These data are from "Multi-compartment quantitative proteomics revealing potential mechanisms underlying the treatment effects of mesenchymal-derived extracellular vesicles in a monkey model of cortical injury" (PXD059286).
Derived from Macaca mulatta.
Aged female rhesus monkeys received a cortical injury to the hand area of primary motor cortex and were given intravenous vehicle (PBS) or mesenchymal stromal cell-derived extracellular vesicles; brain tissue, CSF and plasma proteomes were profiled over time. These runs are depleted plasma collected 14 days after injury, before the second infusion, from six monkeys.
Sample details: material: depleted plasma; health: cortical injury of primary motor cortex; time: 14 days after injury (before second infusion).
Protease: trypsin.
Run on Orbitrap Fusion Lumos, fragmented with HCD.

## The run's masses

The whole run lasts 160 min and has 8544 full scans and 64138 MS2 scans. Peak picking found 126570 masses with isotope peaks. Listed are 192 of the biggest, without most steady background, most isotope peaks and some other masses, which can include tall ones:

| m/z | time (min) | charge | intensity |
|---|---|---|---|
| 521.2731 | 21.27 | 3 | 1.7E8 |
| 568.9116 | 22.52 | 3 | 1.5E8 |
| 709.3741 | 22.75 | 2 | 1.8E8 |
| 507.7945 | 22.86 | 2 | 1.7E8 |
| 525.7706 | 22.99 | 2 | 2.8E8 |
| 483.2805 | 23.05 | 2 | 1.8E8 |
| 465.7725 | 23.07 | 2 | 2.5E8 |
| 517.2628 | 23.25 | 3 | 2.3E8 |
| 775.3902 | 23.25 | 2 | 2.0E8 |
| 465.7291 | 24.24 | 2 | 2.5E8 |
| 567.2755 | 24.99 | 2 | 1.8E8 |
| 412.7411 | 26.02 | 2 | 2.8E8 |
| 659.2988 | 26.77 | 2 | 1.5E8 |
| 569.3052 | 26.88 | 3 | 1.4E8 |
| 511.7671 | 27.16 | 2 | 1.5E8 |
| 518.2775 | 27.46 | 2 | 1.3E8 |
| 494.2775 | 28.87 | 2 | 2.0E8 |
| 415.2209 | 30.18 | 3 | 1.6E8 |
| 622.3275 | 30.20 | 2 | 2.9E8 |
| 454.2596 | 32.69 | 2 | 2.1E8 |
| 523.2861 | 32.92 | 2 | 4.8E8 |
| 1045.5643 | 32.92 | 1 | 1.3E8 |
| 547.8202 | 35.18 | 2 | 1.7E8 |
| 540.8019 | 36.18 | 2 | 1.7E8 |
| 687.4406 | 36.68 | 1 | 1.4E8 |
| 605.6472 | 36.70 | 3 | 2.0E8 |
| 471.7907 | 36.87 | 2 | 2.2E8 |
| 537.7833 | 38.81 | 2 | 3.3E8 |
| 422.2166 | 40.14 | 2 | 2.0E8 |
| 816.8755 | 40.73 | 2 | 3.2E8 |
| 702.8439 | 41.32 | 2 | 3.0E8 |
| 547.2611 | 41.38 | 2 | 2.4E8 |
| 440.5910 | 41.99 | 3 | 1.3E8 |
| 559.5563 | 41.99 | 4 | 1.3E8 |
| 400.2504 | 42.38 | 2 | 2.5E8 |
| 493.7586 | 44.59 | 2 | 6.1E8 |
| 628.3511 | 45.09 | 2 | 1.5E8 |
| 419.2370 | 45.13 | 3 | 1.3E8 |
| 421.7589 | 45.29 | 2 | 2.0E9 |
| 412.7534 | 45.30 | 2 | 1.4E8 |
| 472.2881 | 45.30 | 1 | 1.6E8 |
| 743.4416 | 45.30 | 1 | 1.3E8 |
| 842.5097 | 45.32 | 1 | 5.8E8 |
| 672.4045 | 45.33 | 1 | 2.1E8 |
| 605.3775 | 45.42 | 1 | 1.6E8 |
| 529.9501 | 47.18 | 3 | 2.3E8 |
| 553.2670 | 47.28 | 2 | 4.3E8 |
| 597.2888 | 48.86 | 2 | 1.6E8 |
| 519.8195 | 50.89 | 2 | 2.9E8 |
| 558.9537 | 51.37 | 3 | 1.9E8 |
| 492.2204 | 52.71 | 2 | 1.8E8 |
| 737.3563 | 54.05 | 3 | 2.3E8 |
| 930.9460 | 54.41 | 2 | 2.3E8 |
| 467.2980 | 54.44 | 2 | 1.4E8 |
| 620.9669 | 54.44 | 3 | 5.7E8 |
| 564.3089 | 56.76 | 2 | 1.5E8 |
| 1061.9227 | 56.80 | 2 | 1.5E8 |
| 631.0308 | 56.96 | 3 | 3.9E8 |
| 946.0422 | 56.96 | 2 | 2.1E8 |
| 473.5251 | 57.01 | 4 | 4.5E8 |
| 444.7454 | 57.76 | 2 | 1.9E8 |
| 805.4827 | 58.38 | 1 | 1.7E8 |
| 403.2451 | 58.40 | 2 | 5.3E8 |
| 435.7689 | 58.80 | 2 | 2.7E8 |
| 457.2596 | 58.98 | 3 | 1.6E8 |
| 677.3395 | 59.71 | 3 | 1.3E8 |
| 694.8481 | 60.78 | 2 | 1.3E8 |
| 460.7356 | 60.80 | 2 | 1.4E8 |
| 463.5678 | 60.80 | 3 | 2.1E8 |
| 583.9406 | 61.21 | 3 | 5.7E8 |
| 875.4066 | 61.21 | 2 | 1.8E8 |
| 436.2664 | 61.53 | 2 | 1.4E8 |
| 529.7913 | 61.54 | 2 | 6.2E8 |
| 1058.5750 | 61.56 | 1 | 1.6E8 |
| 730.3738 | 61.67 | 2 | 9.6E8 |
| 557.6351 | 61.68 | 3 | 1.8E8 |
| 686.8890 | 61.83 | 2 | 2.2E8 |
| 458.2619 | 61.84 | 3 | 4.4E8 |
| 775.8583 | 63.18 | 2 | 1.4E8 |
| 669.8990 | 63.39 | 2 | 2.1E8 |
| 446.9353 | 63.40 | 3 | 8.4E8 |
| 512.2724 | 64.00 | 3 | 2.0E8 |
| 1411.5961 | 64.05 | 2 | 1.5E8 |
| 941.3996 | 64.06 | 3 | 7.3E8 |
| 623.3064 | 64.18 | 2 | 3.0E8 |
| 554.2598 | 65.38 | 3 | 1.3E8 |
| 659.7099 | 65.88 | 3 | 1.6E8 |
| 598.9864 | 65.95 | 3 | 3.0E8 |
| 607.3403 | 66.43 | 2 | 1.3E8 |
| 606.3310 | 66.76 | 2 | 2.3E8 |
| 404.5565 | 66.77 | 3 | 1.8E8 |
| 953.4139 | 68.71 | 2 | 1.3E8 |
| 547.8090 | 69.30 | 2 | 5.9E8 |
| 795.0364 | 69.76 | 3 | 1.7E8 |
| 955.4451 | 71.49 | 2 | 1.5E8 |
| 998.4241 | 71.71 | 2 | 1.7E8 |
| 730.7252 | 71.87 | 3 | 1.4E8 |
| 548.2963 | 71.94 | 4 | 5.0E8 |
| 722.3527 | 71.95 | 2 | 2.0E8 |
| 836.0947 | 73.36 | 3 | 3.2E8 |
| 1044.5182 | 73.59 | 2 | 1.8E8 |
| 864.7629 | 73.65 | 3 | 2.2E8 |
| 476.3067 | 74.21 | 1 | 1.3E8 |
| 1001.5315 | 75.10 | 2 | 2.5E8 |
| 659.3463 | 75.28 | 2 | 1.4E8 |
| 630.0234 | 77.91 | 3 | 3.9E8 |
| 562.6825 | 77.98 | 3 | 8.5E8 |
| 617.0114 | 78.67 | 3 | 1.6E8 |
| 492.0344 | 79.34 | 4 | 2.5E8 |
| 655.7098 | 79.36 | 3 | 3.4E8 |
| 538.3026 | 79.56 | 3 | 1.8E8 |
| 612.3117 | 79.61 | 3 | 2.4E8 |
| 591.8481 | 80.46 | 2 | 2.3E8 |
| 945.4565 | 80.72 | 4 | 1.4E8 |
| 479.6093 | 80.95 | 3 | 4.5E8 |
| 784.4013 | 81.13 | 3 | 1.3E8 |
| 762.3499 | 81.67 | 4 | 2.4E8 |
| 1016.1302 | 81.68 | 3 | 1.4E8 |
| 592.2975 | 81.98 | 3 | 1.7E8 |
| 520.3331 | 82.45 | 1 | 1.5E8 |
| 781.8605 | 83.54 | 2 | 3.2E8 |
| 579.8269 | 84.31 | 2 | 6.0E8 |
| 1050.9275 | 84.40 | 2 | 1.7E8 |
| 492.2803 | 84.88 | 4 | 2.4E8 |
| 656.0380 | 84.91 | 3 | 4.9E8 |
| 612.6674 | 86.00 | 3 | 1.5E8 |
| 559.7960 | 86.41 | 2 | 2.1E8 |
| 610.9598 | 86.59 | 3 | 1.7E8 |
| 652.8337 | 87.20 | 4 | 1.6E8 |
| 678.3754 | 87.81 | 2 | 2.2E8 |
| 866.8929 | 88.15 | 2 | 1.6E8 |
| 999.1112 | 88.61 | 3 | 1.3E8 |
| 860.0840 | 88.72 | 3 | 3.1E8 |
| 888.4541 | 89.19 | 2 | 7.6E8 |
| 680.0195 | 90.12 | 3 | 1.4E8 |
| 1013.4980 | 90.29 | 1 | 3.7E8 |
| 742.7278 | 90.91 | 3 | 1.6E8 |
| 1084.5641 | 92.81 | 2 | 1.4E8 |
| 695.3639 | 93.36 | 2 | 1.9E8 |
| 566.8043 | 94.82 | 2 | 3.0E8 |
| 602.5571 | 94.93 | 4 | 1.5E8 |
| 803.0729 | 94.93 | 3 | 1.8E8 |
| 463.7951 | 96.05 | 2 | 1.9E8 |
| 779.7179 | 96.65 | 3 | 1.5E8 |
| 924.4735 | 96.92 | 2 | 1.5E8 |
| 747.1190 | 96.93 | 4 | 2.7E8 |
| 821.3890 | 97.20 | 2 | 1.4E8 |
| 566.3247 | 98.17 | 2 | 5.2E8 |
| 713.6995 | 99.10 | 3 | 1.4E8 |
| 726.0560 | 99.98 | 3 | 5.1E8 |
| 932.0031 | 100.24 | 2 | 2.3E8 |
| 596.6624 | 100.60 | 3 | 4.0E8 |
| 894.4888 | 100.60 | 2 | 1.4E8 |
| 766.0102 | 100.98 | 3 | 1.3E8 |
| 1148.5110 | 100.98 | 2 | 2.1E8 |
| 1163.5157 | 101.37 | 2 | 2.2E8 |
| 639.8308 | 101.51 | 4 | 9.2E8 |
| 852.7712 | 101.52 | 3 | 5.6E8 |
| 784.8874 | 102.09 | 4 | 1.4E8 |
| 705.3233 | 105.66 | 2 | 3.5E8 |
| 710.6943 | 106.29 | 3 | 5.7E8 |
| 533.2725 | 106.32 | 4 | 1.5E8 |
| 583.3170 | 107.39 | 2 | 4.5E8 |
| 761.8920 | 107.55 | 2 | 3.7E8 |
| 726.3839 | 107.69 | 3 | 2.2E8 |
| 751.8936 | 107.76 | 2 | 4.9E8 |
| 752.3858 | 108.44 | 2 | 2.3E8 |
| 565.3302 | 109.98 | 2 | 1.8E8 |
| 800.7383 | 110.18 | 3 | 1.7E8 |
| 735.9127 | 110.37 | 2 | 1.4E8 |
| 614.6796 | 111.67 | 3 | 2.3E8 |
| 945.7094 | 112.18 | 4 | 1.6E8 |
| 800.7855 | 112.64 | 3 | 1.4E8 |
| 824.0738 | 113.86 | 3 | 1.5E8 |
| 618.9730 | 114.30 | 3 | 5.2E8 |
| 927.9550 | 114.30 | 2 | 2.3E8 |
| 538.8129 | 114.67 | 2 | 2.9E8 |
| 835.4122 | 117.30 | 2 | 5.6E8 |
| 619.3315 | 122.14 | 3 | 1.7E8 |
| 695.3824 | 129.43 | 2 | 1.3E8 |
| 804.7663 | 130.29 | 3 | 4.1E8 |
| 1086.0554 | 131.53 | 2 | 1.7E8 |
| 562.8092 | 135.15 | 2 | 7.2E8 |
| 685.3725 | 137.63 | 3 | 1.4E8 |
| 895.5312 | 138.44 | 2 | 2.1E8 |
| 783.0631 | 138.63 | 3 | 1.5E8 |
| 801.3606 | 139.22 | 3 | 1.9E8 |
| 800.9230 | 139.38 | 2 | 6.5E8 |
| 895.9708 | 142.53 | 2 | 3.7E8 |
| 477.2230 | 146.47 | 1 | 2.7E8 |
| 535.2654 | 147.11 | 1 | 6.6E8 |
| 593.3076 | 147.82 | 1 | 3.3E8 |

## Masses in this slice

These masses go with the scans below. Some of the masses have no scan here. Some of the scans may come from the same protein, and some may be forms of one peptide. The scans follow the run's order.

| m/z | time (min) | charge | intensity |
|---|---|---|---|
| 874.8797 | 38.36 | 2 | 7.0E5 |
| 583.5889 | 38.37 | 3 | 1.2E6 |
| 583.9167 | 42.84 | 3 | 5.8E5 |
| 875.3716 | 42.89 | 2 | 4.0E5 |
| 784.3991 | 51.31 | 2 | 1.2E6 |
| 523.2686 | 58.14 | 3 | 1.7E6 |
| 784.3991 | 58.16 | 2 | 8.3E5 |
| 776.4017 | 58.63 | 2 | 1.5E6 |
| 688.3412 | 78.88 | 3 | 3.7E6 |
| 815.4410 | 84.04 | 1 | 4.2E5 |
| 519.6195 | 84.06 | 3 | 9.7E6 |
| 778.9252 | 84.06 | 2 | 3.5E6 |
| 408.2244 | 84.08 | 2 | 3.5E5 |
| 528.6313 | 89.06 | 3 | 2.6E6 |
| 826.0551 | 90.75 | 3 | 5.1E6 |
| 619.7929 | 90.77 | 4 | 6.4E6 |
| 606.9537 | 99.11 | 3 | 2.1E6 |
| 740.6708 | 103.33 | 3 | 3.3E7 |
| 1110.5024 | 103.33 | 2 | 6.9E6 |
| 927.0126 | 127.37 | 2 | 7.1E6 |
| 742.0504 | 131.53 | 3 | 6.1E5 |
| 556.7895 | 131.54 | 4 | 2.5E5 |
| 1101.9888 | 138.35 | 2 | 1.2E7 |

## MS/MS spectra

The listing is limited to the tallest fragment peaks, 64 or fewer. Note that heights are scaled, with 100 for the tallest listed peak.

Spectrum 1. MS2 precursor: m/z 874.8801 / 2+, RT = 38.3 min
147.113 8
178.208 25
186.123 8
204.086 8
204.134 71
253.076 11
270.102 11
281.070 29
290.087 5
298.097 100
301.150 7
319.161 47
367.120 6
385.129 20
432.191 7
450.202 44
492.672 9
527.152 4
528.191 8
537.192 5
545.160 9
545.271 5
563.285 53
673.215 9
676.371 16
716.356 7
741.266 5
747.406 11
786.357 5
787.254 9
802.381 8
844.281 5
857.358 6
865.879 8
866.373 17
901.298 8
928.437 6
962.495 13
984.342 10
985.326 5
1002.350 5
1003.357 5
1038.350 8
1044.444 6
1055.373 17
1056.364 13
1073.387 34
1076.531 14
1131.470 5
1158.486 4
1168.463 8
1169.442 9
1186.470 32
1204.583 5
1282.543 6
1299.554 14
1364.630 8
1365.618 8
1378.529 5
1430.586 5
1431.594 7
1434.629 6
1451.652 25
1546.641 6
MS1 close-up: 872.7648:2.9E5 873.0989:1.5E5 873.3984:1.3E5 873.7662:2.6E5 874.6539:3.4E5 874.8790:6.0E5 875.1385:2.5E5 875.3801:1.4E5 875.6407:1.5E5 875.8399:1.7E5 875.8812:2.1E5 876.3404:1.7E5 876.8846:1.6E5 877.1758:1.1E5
Peptide: C(+57.02)HSC(+57.02)QNGGTAILMDGK [confident, 99%]
From: Complement component C9 (C9, F7GRY2)
Peaks accounted for:
298.10  b2+
204.13  y2+
563.29  y5+
319.16  y3+
450.20  y4+
1073.39  b10+
1186.47  b11+
1451.65  y14+
385.13  b3+
1055.37  b10-H2O+
866.37  prec-NH3++
676.37  y6+
1076.53  y11+
1299.55  b12+
1056.36  b10-NH3+
962.50  y10+
747.41  y7+
270.10  a2+
984.34  b9-H2O+
673.22  b5+
787.25  b6+
1169.44  b11-NH3+
492.67  b9-H2O++
545.16  b4+
147.11  y1+
528.19  b10-H2O++
901.30  b8+
865.88  prec-H2O++
1168.46  b11-H2O+
186.12  y2-H2O+
1364.63  y13+
432.19  y4-H2O+
1431.59  b13+ M+1
301.15  y3-H2O+
367.12  b3-H2O+
1282.54  b12-NH3+
1434.63  y14-NH3+
985.33  b9-NH3+
1204.58  y12+
537.19  b10++
786.36  y15-NH3++
1003.36  b9+ M+1
844.28  b7+
545.27  y5-H2O+
1430.59  b13+
1002.35  b9+
527.15  b4-H2O+

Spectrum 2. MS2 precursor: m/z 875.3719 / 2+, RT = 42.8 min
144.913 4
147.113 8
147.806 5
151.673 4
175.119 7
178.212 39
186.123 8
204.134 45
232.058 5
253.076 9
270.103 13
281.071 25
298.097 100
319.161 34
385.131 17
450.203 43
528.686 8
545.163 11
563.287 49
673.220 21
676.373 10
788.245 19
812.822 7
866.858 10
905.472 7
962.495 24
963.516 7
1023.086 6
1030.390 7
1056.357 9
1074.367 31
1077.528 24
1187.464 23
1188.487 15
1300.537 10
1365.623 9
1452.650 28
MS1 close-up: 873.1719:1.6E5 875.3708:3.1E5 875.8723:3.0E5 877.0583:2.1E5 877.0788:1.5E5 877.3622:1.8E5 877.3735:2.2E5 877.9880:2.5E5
Relative to scan 1, the neutral mass is about 0.98 Da heavier. Shared peaks include that scan's b5+, y1+, y2+, y3+, y4+, y5+, y6+ and y10+. Moved by the same mass: scan 1's b6+ to 788.25, b10+ to 1074.37, b11+ to 1187.46, b12+ to 1300.54, y11+ to 1077.53.
Peptide: C(+57.02)HSC(+57.02)QN(+0.98)GGTAILMDGK [confident, 99%]
From: Complement component C9 (C9, F7GRY2)
Peaks accounted for:
298.10  b2+
563.29  y5+
204.13  y2+
450.20  y4+
319.16  y3+
1074.37  b10+
1452.65  y14+
1077.53  y11+
962.50  y10+
1187.46  b11+
673.22  b5+
788.25  b6+
385.13  b3+
270.10  a2+
545.16  b4+
1300.54  b12+
676.37  y6+
866.86  prec-NH3++
1056.36  b10-H2O+
1365.62  y13+
186.12  y2-H2O+
147.11  y1+
528.69  b10-H2O++
905.47  y9+

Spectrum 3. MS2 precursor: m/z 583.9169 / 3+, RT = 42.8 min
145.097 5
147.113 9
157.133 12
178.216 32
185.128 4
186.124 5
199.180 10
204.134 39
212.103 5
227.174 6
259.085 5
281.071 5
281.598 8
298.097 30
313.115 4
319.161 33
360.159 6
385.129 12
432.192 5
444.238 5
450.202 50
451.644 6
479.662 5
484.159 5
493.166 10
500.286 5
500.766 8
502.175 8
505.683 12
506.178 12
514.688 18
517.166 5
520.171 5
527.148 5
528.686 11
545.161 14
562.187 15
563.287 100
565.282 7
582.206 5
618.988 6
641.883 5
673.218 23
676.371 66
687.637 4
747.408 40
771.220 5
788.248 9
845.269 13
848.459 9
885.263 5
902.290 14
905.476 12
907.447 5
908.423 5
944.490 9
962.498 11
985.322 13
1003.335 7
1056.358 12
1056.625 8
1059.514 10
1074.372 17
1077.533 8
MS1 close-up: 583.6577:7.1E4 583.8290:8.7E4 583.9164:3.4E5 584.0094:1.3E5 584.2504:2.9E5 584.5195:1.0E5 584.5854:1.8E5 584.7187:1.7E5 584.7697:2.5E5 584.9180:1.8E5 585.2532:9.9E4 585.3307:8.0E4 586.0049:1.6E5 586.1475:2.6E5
Same neutral mass as scan 2, in a different charge state and at about the same time. Recurring here: scan 2's y2+, y3+, y4+, y5+, y6+, y9+, y10+ and y11+.
Peptide: C(+57.02)HSC(+57.02)QN(+0.98)GGTAILMDGK [confident, 99%]
From: Complement component C9 (C9, F7GRY2)
Peaks accounted for:
563.29  y5+
676.37  y6+
450.20  y4+
747.41  y7+
204.13  y2+
319.16  y3+
298.10  b2+
673.22  b5+
1074.37  b10+
545.16  b4+
902.29  b8+
845.27  b7+
985.32  b9-H2O+
385.13  b3+
905.48  y9+
157.13  internal-AI-CO
1056.36  b10-H2O+
962.50  y10+
528.69  b10-H2O++
493.17  b9-H2O++
199.18  internal-IL-CO
1059.51  y11-H2O+
788.25  b6+
944.49  y10-H2O+
147.11  y1+
848.46  y8+
502.18  b9++
1077.53  y11+
1003.34  b9+
227.17  internal-IL
360.16  internal-LMD
451.64  b8++
432.19  y4-H2O+
527.15  b4-H2O+
885.26  b8-NH3+
186.12  y2-H2O+
444.24  y9-H2O++
771.22  b6-NH3+
517.17  a4+
185.13  internal-AI

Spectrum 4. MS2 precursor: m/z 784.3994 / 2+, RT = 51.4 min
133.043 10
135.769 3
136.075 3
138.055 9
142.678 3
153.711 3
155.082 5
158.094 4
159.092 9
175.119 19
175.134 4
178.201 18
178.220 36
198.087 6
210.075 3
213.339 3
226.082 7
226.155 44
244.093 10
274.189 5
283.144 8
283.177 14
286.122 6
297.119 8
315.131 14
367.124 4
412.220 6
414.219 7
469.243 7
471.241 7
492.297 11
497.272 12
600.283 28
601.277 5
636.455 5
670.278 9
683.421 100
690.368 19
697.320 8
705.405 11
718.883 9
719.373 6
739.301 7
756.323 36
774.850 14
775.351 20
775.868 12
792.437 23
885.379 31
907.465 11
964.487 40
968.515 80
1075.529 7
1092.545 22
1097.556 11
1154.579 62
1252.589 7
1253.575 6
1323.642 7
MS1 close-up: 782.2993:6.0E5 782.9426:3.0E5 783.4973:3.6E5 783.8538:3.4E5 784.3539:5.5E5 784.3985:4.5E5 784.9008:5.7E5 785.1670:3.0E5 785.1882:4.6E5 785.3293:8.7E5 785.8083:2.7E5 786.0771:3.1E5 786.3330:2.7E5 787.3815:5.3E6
Peptide: MGPKGEP(+15.99)GDPANLLR [likely, 70%]
From: Ficolin 3 (FCN3, A0A5F7ZYX8), if the peptide is right
Peaks accounted for:
683.42  y6+
968.52  y9+
1154.58  y11+
226.16  internal-PK
885.38  b9+
600.28  b6+
175.12  y1+
690.37  y13++
283.18  internal-GPK
1097.56  y10+
718.88  y14++
414.22  b4+
471.24  b5+
412.22  internal-PKGE
286.12  b3+
155.08  internal-GP
158.09  y1-NH3+

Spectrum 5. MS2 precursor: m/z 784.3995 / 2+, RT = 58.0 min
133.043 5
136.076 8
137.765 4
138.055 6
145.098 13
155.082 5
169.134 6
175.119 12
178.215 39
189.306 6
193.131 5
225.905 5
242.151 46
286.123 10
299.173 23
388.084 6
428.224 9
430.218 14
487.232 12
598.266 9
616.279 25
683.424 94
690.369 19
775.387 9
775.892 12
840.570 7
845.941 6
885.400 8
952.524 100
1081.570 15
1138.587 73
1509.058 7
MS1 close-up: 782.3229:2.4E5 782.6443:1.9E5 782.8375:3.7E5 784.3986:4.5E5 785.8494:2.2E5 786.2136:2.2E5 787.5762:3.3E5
Peptide: M(+15.99)GPKGEPGDPANLLR [probable, 90%]
From: Ficolin 3 (FCN3, A0A5F7ZYX8)
Peaks accounted for:
952.52  y9+
683.42  y6+
1138.59  y11+
616.28  b6+
299.17  internal-ANL
1081.57  y10+
430.22  b4+
775.89  prec-NH3++
487.23  b5+
175.12  y1+
775.39  prec-H2O++
598.27  b6-H2O+
155.08  internal-GP

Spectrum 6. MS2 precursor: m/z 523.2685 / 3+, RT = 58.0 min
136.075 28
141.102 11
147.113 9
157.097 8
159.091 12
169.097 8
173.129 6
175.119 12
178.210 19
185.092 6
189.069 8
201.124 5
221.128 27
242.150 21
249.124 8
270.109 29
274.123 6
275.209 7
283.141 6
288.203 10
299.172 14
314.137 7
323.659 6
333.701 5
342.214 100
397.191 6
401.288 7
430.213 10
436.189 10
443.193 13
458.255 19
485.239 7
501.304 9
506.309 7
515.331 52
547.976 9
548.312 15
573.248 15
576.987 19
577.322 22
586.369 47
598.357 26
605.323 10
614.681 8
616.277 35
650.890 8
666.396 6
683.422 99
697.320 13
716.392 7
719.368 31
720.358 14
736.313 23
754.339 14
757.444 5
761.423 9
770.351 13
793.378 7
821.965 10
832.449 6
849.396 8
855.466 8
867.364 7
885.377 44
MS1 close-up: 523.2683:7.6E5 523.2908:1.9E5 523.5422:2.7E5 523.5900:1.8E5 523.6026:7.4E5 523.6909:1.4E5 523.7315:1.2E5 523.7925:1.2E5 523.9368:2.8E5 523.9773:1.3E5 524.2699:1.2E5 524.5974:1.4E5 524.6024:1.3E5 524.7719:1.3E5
The same neutral mass as scan 5, in a different charge state and at about the same time. The peaks in common include scan 5's b4+, b6+, y1+ and y6+.
Peptide: M(+15.99)GPKGEPGDPANLLR [confident, 99%]
From: Ficolin 3 (FCN3, A0A5F7ZYX8)
Peaks accounted for:
342.21  y6++
683.42  y6+
515.33  y4+
586.37  y5+
885.38  b9+
616.28  b6+
270.11  internal-PGD
299.17  internal-ANL
770.35  b8+
443.19  b9++
175.12  y1+
141.10  internal-PA-CO
430.21  b4+
288.20  y2+
855.47  y8+
169.10  internal-PA
401.29  y3+
867.36  b9-H2O+
666.40  y6-NH3+
283.14  internal-PAN
274.12  a3+
333.70  y6-NH3++

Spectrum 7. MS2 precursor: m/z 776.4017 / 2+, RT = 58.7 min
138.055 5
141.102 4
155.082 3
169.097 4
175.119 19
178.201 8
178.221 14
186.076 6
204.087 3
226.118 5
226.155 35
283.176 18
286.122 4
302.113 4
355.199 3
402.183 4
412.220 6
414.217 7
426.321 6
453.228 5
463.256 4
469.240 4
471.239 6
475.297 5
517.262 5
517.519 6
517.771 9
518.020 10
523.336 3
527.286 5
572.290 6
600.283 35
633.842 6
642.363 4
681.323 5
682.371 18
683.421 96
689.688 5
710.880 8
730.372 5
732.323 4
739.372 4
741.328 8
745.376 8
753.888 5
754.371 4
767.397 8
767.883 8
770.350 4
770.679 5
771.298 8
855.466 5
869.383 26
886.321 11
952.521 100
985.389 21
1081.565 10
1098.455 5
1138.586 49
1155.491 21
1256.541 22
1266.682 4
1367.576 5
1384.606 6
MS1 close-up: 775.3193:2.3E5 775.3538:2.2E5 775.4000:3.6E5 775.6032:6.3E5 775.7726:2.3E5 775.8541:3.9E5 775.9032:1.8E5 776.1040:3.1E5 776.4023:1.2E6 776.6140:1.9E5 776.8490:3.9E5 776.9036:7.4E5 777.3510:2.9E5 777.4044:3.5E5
Relative to scan 6, the neutral mass is about 15.99 Da lighter. Recurring here: that scan's y1+, y6+ and y8+. Shifted by that mass: scan 6's b4+ to 414.22, b6+ to 600.28, b9+ to 869.38.
Peptide: MGPKGEPGDPANLLR [confident, 99%]
From: Ficolin 3 (FCN3, A0A5F7ZYX8)
Peaks accounted for:
952.52  y9+
683.42  y6+
1138.59  y11+
600.28  b6+
226.16  internal-PK
869.38  b9+
175.12  y1+
283.18  internal-GPK
682.37  y13++
1081.57  y10+
767.40  prec-H2O++
710.88  y14++
767.88  prec-NH3++
414.22  b4+
412.22  internal-PKGE
572.29  a6+
471.24  b5+
633.84  y12++
453.23  b5-H2O+
855.47  y8+
141.10  internal-PA-CO
1266.68  y12+
169.10  internal-PA
286.12  b3+
155.08  internal-GP

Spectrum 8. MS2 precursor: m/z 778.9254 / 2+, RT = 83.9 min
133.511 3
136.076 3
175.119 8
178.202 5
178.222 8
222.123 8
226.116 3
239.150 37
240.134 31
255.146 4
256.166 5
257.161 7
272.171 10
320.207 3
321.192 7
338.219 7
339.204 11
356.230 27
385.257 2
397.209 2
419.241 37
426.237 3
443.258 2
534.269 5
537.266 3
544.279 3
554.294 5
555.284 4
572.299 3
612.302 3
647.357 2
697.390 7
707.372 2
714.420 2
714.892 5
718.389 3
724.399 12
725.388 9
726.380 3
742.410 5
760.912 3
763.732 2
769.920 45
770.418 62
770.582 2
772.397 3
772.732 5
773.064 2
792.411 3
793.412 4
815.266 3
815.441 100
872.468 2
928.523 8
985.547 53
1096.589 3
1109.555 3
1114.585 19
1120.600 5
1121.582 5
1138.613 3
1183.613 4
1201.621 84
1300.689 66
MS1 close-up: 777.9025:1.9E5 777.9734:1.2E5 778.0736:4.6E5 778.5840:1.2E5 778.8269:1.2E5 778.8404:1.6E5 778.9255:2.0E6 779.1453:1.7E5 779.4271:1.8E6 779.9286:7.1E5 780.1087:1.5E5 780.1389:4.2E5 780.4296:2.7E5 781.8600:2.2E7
Peptide: QKVSEGLPALDFPR [confident, 99%]
From: Complement component C9 (C9, F7GRY2)
Peaks accounted for:
815.44  y7+
1201.62  y11+
1300.69  y12+
770.42  prec-NH3++
985.55  y9+
769.92  prec-H2O++
419.24  y3+
239.15  b2-H2O+
240.13  b2-NH3+
356.23  b3+
1114.59  y10+
724.40  b7-H2O+
339.20  b3-NH3+
272.17  y2+
725.39  b7-NH3+
175.12  y1+
928.52  y8+
338.22  b3-H2O+
257.16  b2+
554.29  b5-H2O+
742.41  b7+
1121.58  b11-NH3+
534.27  y4+
1120.60  b11-H2O+
714.89  y13++
255.15  y2-NH3+
1183.61  y11-H2O+
426.24  b4-NH3+
718.39  y6+
1138.61  b11+
572.30  b5+
544.28  internal-PALDF
612.30  b6-NH3+
1096.59  y10-H2O+
397.21  internal-EGLP
443.26  b4+
714.42  a7+
647.36  y5+

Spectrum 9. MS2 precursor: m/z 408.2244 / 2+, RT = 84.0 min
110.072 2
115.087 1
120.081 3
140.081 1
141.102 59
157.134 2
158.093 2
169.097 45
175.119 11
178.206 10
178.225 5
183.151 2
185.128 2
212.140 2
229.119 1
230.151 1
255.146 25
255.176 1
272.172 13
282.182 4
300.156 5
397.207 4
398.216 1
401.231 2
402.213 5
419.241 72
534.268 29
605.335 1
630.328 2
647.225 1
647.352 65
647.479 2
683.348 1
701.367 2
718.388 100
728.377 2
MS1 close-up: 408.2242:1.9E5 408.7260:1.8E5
Relative to scan 8, this peptide measures about 741.40 Da lighter. The two peak together, so the shorter may have broken off the longer in the ion source. Shared peaks include that scan's y1+, y2+, y3+, y4+, y5+ and y6+. Shifted by that mass: scan 8's b11+ to 397.21 (b4+ here).
Peptide: PALDFPR [confident, 99%]
From: Complement component C9 (C9, F7GRY2)
Peaks accounted for:
718.39  y6+
419.24  y3+
647.35  y5+
141.10  a2+
169.10  b2+
534.27  y4+
255.15  y2-NH3+
272.17  y2+
175.12  y1+
402.21  y3-NH3+
300.16  internal-ALD
397.21  b4+
282.18  b3+
120.08  immonium F
157.13  internal-AL-CO
701.37  y6-NH3+
158.09  y1-NH3+
630.33  y5-NH3+
185.13  internal-AL
401.23  y3-H2O+
229.12  internal-LD

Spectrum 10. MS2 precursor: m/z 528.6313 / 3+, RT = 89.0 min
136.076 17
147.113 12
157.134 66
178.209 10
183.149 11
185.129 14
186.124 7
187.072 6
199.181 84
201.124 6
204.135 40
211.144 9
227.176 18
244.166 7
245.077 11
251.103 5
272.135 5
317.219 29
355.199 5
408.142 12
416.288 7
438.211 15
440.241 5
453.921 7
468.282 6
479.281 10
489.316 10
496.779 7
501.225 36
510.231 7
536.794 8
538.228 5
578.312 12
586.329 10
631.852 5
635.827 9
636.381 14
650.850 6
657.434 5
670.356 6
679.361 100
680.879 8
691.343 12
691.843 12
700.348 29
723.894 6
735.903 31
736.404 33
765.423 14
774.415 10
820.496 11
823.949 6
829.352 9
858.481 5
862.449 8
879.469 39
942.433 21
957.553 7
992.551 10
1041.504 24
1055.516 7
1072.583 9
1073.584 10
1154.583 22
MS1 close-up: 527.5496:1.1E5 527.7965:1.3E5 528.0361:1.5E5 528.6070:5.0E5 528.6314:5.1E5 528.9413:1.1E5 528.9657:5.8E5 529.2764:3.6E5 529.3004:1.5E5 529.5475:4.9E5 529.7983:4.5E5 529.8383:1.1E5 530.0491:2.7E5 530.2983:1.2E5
Peptide: LLGEVDHYQLVLGK [confident, 99%]
From: Ficolin 3 (FCN3, A0A5F7ZYX8)
Peaks accounted for:
679.36  y12++
199.18  a2+
204.14  y2+
736.40  y13++ M+1
735.90  y13++
317.22  y3+
227.18  b2+
136.08  immonium Y
147.11  y1+
820.50  y7+
1073.58  y9+ M+1
586.33  y10++
479.28  y8++
1072.58  y9+
536.79  y9++
957.55  y8+
416.29  y4+
1055.52  b9+
186.12  y2-H2O+
670.36  y12-H2O++
650.85  y11++
187.07  internal-GE
657.43  y6+
Further peaks fit a co-eluting peptide: AIEDYINEFSVRK [z=3] - b2+ 185.13, y4+ 489.32, y5+ 636.38, y6+ 765.42, y7+ 879.47, y8+ 992.55

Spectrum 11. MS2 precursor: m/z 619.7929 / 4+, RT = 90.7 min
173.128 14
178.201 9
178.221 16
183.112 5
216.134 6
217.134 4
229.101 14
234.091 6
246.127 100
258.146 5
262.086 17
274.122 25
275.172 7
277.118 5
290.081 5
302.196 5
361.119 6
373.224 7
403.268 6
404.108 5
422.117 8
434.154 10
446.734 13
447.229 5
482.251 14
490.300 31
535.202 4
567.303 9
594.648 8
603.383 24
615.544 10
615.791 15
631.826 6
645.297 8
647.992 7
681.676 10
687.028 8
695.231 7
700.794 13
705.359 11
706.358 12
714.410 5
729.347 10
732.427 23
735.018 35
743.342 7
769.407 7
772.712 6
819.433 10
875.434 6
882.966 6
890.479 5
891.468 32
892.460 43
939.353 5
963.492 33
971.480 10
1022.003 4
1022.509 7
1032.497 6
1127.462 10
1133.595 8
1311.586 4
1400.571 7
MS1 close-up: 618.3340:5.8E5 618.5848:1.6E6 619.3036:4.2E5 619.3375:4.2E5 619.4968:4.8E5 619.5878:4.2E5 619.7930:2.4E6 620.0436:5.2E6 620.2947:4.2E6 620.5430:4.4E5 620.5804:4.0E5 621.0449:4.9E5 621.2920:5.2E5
Peptide: C(+57.02)LC(+57.02)TC(+57.02)PFKFEGIAC(+57.02)EISKQK [confident, 99%]
From: Complement component C9 (C9, F7GRY2)
Peaks accounted for:
246.13  a2+
892.46  y7+
735.02  y18+++
963.49  y8+
891.47  y15++
490.30  y4+
274.12  b2+
603.38  y5+
732.43  y6+
262.09  internal-C(+57.02)T
482.25  y8++
700.79  b11++
446.73  y7++
706.36  internal-PFKFEG
705.36  y12++
971.48  y16++
434.15  b3+
681.68  y17+++
567.30  y10++
594.65  y15+++
422.12  internal-C(+57.02)TC(+57.02)
1133.60  y10+
1400.57  b11+
647.99  y16+++
275.17  y2+
1022.51  y17++ M+1
373.22  internal-PFK
769.41  y13++
695.23  b5+
234.09  internal-C(+57.02)T-CO
772.71  y19+++
875.43  y7-NH3+
361.12  internal-AC(+57.02)E
403.27  y3+
216.13  internal-SK
631.83  y11++
939.35  b7+
258.15  y2-NH3+
277.12  internal-FE
404.11  internal-C(+57.02)TC(+57.02)-H2O
290.08  internal-C(+57.02)E
302.20  y5++
714.41  y6-H2O+
1022.00  y17++
535.20  b4+

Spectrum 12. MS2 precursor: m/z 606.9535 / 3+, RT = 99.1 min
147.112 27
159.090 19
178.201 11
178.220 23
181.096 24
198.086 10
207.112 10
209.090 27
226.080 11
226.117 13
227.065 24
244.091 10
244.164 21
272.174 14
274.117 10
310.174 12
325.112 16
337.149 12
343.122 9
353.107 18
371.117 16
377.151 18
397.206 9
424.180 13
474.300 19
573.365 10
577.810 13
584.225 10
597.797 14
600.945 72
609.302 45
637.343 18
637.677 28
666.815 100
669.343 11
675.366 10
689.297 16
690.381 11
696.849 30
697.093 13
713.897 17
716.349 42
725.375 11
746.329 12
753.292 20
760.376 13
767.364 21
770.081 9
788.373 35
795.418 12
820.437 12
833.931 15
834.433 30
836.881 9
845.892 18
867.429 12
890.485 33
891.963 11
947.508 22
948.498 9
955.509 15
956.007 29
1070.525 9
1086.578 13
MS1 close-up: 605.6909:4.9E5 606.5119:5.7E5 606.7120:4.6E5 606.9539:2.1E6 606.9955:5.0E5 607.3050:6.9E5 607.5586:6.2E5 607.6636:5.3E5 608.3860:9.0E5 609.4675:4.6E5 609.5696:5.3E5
Peptide: QDGSVDFFRPWSSYK [confident, 99%]
From: Ficolin 3 (FCN3, A0A5F7ZYX8)
Peaks accounted for:
666.82  y10++
600.95  prec-H2O+++
609.30  y9++
716.35  y11++
788.37  y13++
147.11  y1+
227.07  b2-NH3+
767.36  y6+
159.09  immonium W
845.89  y14++
371.12  b4-NH3+
310.17  y2+
746.33  b13-H2O++
226.08  b2-H2O+
584.23  b6-H2O+
274.12  internal-WS
244.09  b2+
397.21  y3+
1070.53  y8+

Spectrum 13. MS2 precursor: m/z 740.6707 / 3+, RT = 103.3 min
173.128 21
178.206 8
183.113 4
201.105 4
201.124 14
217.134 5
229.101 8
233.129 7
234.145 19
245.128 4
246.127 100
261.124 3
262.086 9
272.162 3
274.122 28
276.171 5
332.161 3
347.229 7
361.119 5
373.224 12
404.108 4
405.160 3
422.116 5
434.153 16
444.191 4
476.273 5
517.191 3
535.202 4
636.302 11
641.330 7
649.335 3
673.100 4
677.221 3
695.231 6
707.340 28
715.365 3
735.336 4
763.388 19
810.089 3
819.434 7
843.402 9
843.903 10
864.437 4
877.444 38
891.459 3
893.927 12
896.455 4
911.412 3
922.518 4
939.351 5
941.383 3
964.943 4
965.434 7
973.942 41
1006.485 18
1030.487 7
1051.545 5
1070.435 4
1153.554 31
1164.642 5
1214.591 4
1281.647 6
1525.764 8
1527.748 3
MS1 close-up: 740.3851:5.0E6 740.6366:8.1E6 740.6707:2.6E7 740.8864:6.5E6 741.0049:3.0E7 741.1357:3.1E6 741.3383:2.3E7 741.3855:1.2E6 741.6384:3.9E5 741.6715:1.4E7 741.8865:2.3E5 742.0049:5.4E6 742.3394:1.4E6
Compared with scan 11, this peptide measures about 256.15 Da lighter. The peaks in common include scan 11's b2+, b3+, b4+, b5+ and b7+. Shifted by that mass: that scan's y4+ to 234.15 (y2+ here), y5+ to 347.23 (y3+ here), y6+ to 476.27 (y4+ here), y7+ to 636.30 (y5+ here), y8+ to 707.34 (y6+ here).
Peptide: C(+57.02)LC(+57.02)TC(+57.02)PFKFEGIAC(+57.02)EISK [confident, 99%]
From: Complement component C9 (C9, F7GRY2)
Peaks accounted for:
246.13  a2+
973.94  y16++
877.44  y8+
1153.55  y10+
707.34  y6+
274.12  b2+
173.13  internal-IS-CO
234.15  y2+
763.39  y13++
1006.49  y9+
434.15  b3+
201.12  internal-IS
373.22  internal-PFK
893.93  y15++
636.30  y5+
843.90  y14++ M+1
262.09  internal-C(+57.02)T
843.40  y14++
1525.76  y13+
965.43  y16-NH3++
641.33  y11++
347.23  y3+
1030.49  y17++
1281.65  y11+
695.23  b5+
422.12  internal-C(+57.02)TC(+57.02)
217.13  internal-PF-CO
476.27  y4+
361.12  internal-AC(+57.02)E
276.17  internal-FK
939.35  b7+
245.13  internal-PF
404.11  internal-C(+57.02)TC(+57.02)-H2O
183.11  internal-IS-H2O
535.20  b4+
964.94  y16-H2O++
677.22  b5-H2O+
649.34  internal-PFKFE
405.16  internal-C(+57.02)PF
517.19  b4-H2O+

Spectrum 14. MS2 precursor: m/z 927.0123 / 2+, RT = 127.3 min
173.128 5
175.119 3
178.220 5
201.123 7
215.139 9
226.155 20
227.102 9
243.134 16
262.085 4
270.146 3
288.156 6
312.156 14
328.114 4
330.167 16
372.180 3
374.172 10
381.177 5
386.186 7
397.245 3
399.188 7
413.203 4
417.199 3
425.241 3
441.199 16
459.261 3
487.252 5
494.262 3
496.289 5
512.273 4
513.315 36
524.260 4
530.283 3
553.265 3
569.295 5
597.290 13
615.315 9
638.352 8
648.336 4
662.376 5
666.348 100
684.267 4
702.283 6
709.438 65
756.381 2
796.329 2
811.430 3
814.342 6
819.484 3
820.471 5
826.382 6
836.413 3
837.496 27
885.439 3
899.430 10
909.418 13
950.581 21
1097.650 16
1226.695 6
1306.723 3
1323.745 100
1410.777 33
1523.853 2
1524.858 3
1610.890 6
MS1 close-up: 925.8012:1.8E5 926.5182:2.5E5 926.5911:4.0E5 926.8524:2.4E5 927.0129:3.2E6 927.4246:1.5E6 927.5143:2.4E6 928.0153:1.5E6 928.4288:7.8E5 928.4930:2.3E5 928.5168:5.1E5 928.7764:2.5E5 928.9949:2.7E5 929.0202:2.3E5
Peptide: LESLSPEFLQPVPQLR [likely, 75%]
Peaks accounted for:
1323.75  y11+
709.44  y6+
513.32  y4+
1410.78  y12+
837.50  y7+
950.58  y8+
330.17  b3+
243.13  b2+
1097.65  y9+
312.16  b3-H2O+
374.17  internal-PEF
215.14  a2+
615.32  internal-PEFLQ
227.10  internal-PE
201.12  internal-SL
288.16  internal-SLS
1610.89  y14+
1226.70  y10+
820.47  y7-NH3+
173.13  internal-SL-CO
487.25  internal-PEFL
496.29  y4-NH3+
662.38  y11++
512.27  b5-H2O+
270.15  internal-SLS-H2O
417.20  internal-ESLS
175.12  y1+
1306.72  y11-NH3+
1524.86  y13+ M+1
425.24  b4-H2O+
530.28  b5+
885.44  b8-H2O+
756.38  b7+
1523.85  y13+

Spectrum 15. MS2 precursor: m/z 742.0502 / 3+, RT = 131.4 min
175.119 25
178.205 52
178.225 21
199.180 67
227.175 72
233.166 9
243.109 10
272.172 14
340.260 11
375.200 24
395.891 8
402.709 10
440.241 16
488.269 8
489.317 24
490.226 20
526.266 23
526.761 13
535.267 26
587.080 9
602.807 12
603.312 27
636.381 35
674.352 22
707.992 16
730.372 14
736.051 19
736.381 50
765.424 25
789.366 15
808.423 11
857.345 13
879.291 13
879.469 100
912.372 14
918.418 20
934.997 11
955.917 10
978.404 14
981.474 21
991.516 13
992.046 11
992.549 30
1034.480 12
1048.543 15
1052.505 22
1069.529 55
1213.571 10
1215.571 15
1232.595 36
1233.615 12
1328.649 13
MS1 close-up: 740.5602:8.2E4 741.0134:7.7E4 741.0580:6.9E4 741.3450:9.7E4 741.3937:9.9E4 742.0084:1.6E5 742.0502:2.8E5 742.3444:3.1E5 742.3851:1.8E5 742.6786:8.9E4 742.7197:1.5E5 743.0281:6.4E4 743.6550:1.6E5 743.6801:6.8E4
Peptide: QNLERAIEDYINEFSVRK [confident, 99%]
From: Complement component C9 (C9, F7GRY2)
Peaks accounted for:
879.47  y7+
1069.53  b9+
736.38  prec-NH3+++
1232.60  b10+
636.38  y5+
992.55  y8+
535.27  b9++
765.42  y6+
489.32  y4+
526.27  b9-H2O++
1052.51  b9-NH3+
736.05  prec-H2O+++
440.24  y7++
1215.57  b10-NH3+
1048.54  y17++
730.37  b12++
1328.65  b11-NH3+
526.76  b9-NH3++
991.52  y16++
808.42  b7-NH3+
243.11  b2+
488.27  y8-NH3++

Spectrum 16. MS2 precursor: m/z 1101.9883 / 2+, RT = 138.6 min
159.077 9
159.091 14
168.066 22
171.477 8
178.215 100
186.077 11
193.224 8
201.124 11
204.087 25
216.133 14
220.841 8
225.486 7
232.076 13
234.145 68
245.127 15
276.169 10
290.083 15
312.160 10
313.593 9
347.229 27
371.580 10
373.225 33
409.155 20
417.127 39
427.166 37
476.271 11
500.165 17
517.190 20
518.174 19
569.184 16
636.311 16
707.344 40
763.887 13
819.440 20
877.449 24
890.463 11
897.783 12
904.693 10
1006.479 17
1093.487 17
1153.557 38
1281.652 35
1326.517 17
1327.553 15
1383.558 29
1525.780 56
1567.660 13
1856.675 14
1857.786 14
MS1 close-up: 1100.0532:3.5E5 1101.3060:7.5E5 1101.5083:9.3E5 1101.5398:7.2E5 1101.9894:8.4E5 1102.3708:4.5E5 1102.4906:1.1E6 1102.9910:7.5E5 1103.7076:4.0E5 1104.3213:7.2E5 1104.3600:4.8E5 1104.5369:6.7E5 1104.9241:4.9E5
Compared with scan 13, the neutral mass is about 17.03 Da lighter. Recurring here: that scan's y4+, y5+, y6+, y8+, y9+, y10+, y11+ and y13+. Moved by the same mass: that scan's b3+ to 417.13, b4+ to 518.17.
Peptide: C(+39.99)LC(+57.02)TC(+57.02)PFKFEGIAC(+57.02)EISK [likely, 75%]
From: Complement component C9 (C9, F7GRY2), if the peptide is right
Peaks accounted for:
234.15  y2+
1525.78  y13+
707.34  y6+
417.13  b3+
1153.56  y10+
1281.65  y11+
373.23  internal-PFK
1383.56  b11+
347.23  y3+
877.45  y8+
518.17  b4+
1093.49  prec-NH3++
1326.52  b10+
500.17  b4-H2O+
1006.48  y9+
636.31  y5+
290.08  internal-C(+57.02)E
245.13  internal-PF
216.13  y2-H2O+
1567.66  b13+
232.08  internal-AC(+57.02)
201.12  internal-IS
476.27  y4+
276.17  internal-FK

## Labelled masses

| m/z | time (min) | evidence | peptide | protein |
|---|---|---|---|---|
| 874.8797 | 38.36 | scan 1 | C(+57.02)HSC(+57.02)QNGGTAILMDGK | Complement component C9 (F7GRY2) |
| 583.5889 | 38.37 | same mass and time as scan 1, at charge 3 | C(+57.02)HSC(+57.02)QNGGTAILMDGK | Complement component C9 (F7GRY2) |
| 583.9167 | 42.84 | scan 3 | C(+57.02)HSC(+57.02)QN(+0.98)GGTAILMDGK | Complement component C9 (F7GRY2) |
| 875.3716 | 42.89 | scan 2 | C(+57.02)HSC(+57.02)QN(+0.98)GGTAILMDGK | Complement component C9 (F7GRY2) |
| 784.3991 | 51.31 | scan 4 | MGPKGEP(+15.99)GDPANLLR (uncertain) | FCN3, if the peptide is right |
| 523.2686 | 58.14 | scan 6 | M(+15.99)GPKGEPGDPANLLR | FCN3 |
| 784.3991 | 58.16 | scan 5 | M(+15.99)GPKGEPGDPANLLR | FCN3 |
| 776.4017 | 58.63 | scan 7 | MGPKGEPGDPANLLR | FCN3 |
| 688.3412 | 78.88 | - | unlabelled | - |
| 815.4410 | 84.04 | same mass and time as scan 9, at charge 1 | PALDFPR | Complement component C9 (F7GRY2) |
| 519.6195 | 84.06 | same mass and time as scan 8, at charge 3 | QKVSEGLPALDFPR | Complement component C9 (F7GRY2) |
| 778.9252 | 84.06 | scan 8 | QKVSEGLPALDFPR | Complement component C9 (F7GRY2) |
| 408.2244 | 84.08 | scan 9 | PALDFPR | Complement component C9 (F7GRY2) |
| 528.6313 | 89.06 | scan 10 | LLGEVDHYQLVLGK | FCN3 |
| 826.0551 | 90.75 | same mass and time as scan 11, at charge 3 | C(+57.02)LC(+57.02)TC(+57.02)PFKFEGIAC(+57.02)EISKQK | Complement component C9 (F7GRY2) |
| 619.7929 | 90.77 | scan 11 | C(+57.02)LC(+57.02)TC(+57.02)PFKFEGIAC(+57.02)EISKQK | Complement component C9 (F7GRY2) |
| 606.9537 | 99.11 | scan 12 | QDGSVDFFRPWSSYK | FCN3 |
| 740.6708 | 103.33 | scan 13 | C(+57.02)LC(+57.02)TC(+57.02)PFKFEGIAC(+57.02)EISK | Complement component C9 (F7GRY2) |
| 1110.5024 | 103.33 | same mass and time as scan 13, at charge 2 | C(+57.02)LC(+57.02)TC(+57.02)PFKFEGIAC(+57.02)EISK | Complement component C9 (F7GRY2) |
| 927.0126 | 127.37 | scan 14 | LESLSPEFLQPVPQLR (uncertain) | - |
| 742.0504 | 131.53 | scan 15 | QNLERAIEDYINEFSVRK | Complement component C9 (F7GRY2) |
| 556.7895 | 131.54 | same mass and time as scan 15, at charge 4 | QNLERAIEDYINEFSVRK | Complement component C9 (F7GRY2) |
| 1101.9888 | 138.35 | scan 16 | C(+39.99)LC(+57.02)TC(+57.02)PFKFEGIAC(+57.02)EISK (uncertain) | Complement component C9 (F7GRY2), if the peptide is right |

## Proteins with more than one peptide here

- Scans 1, 2, 3, 8, 9, 11, 13 and 15: 6 peptides of Complement component C9 (C9, F7GRY2). These scans cover residues 494-559 of its 561 residues. Scan 16 may belong here too.
- Scans 5, 6, 7, 10 and 12: 3 peptides of Ficolin 3 (FCN3, A0A5F7ZYX8). These scans cover residues 92-106, 158-172 and 221-234 of its 320 residues. Scan 4 may belong here too.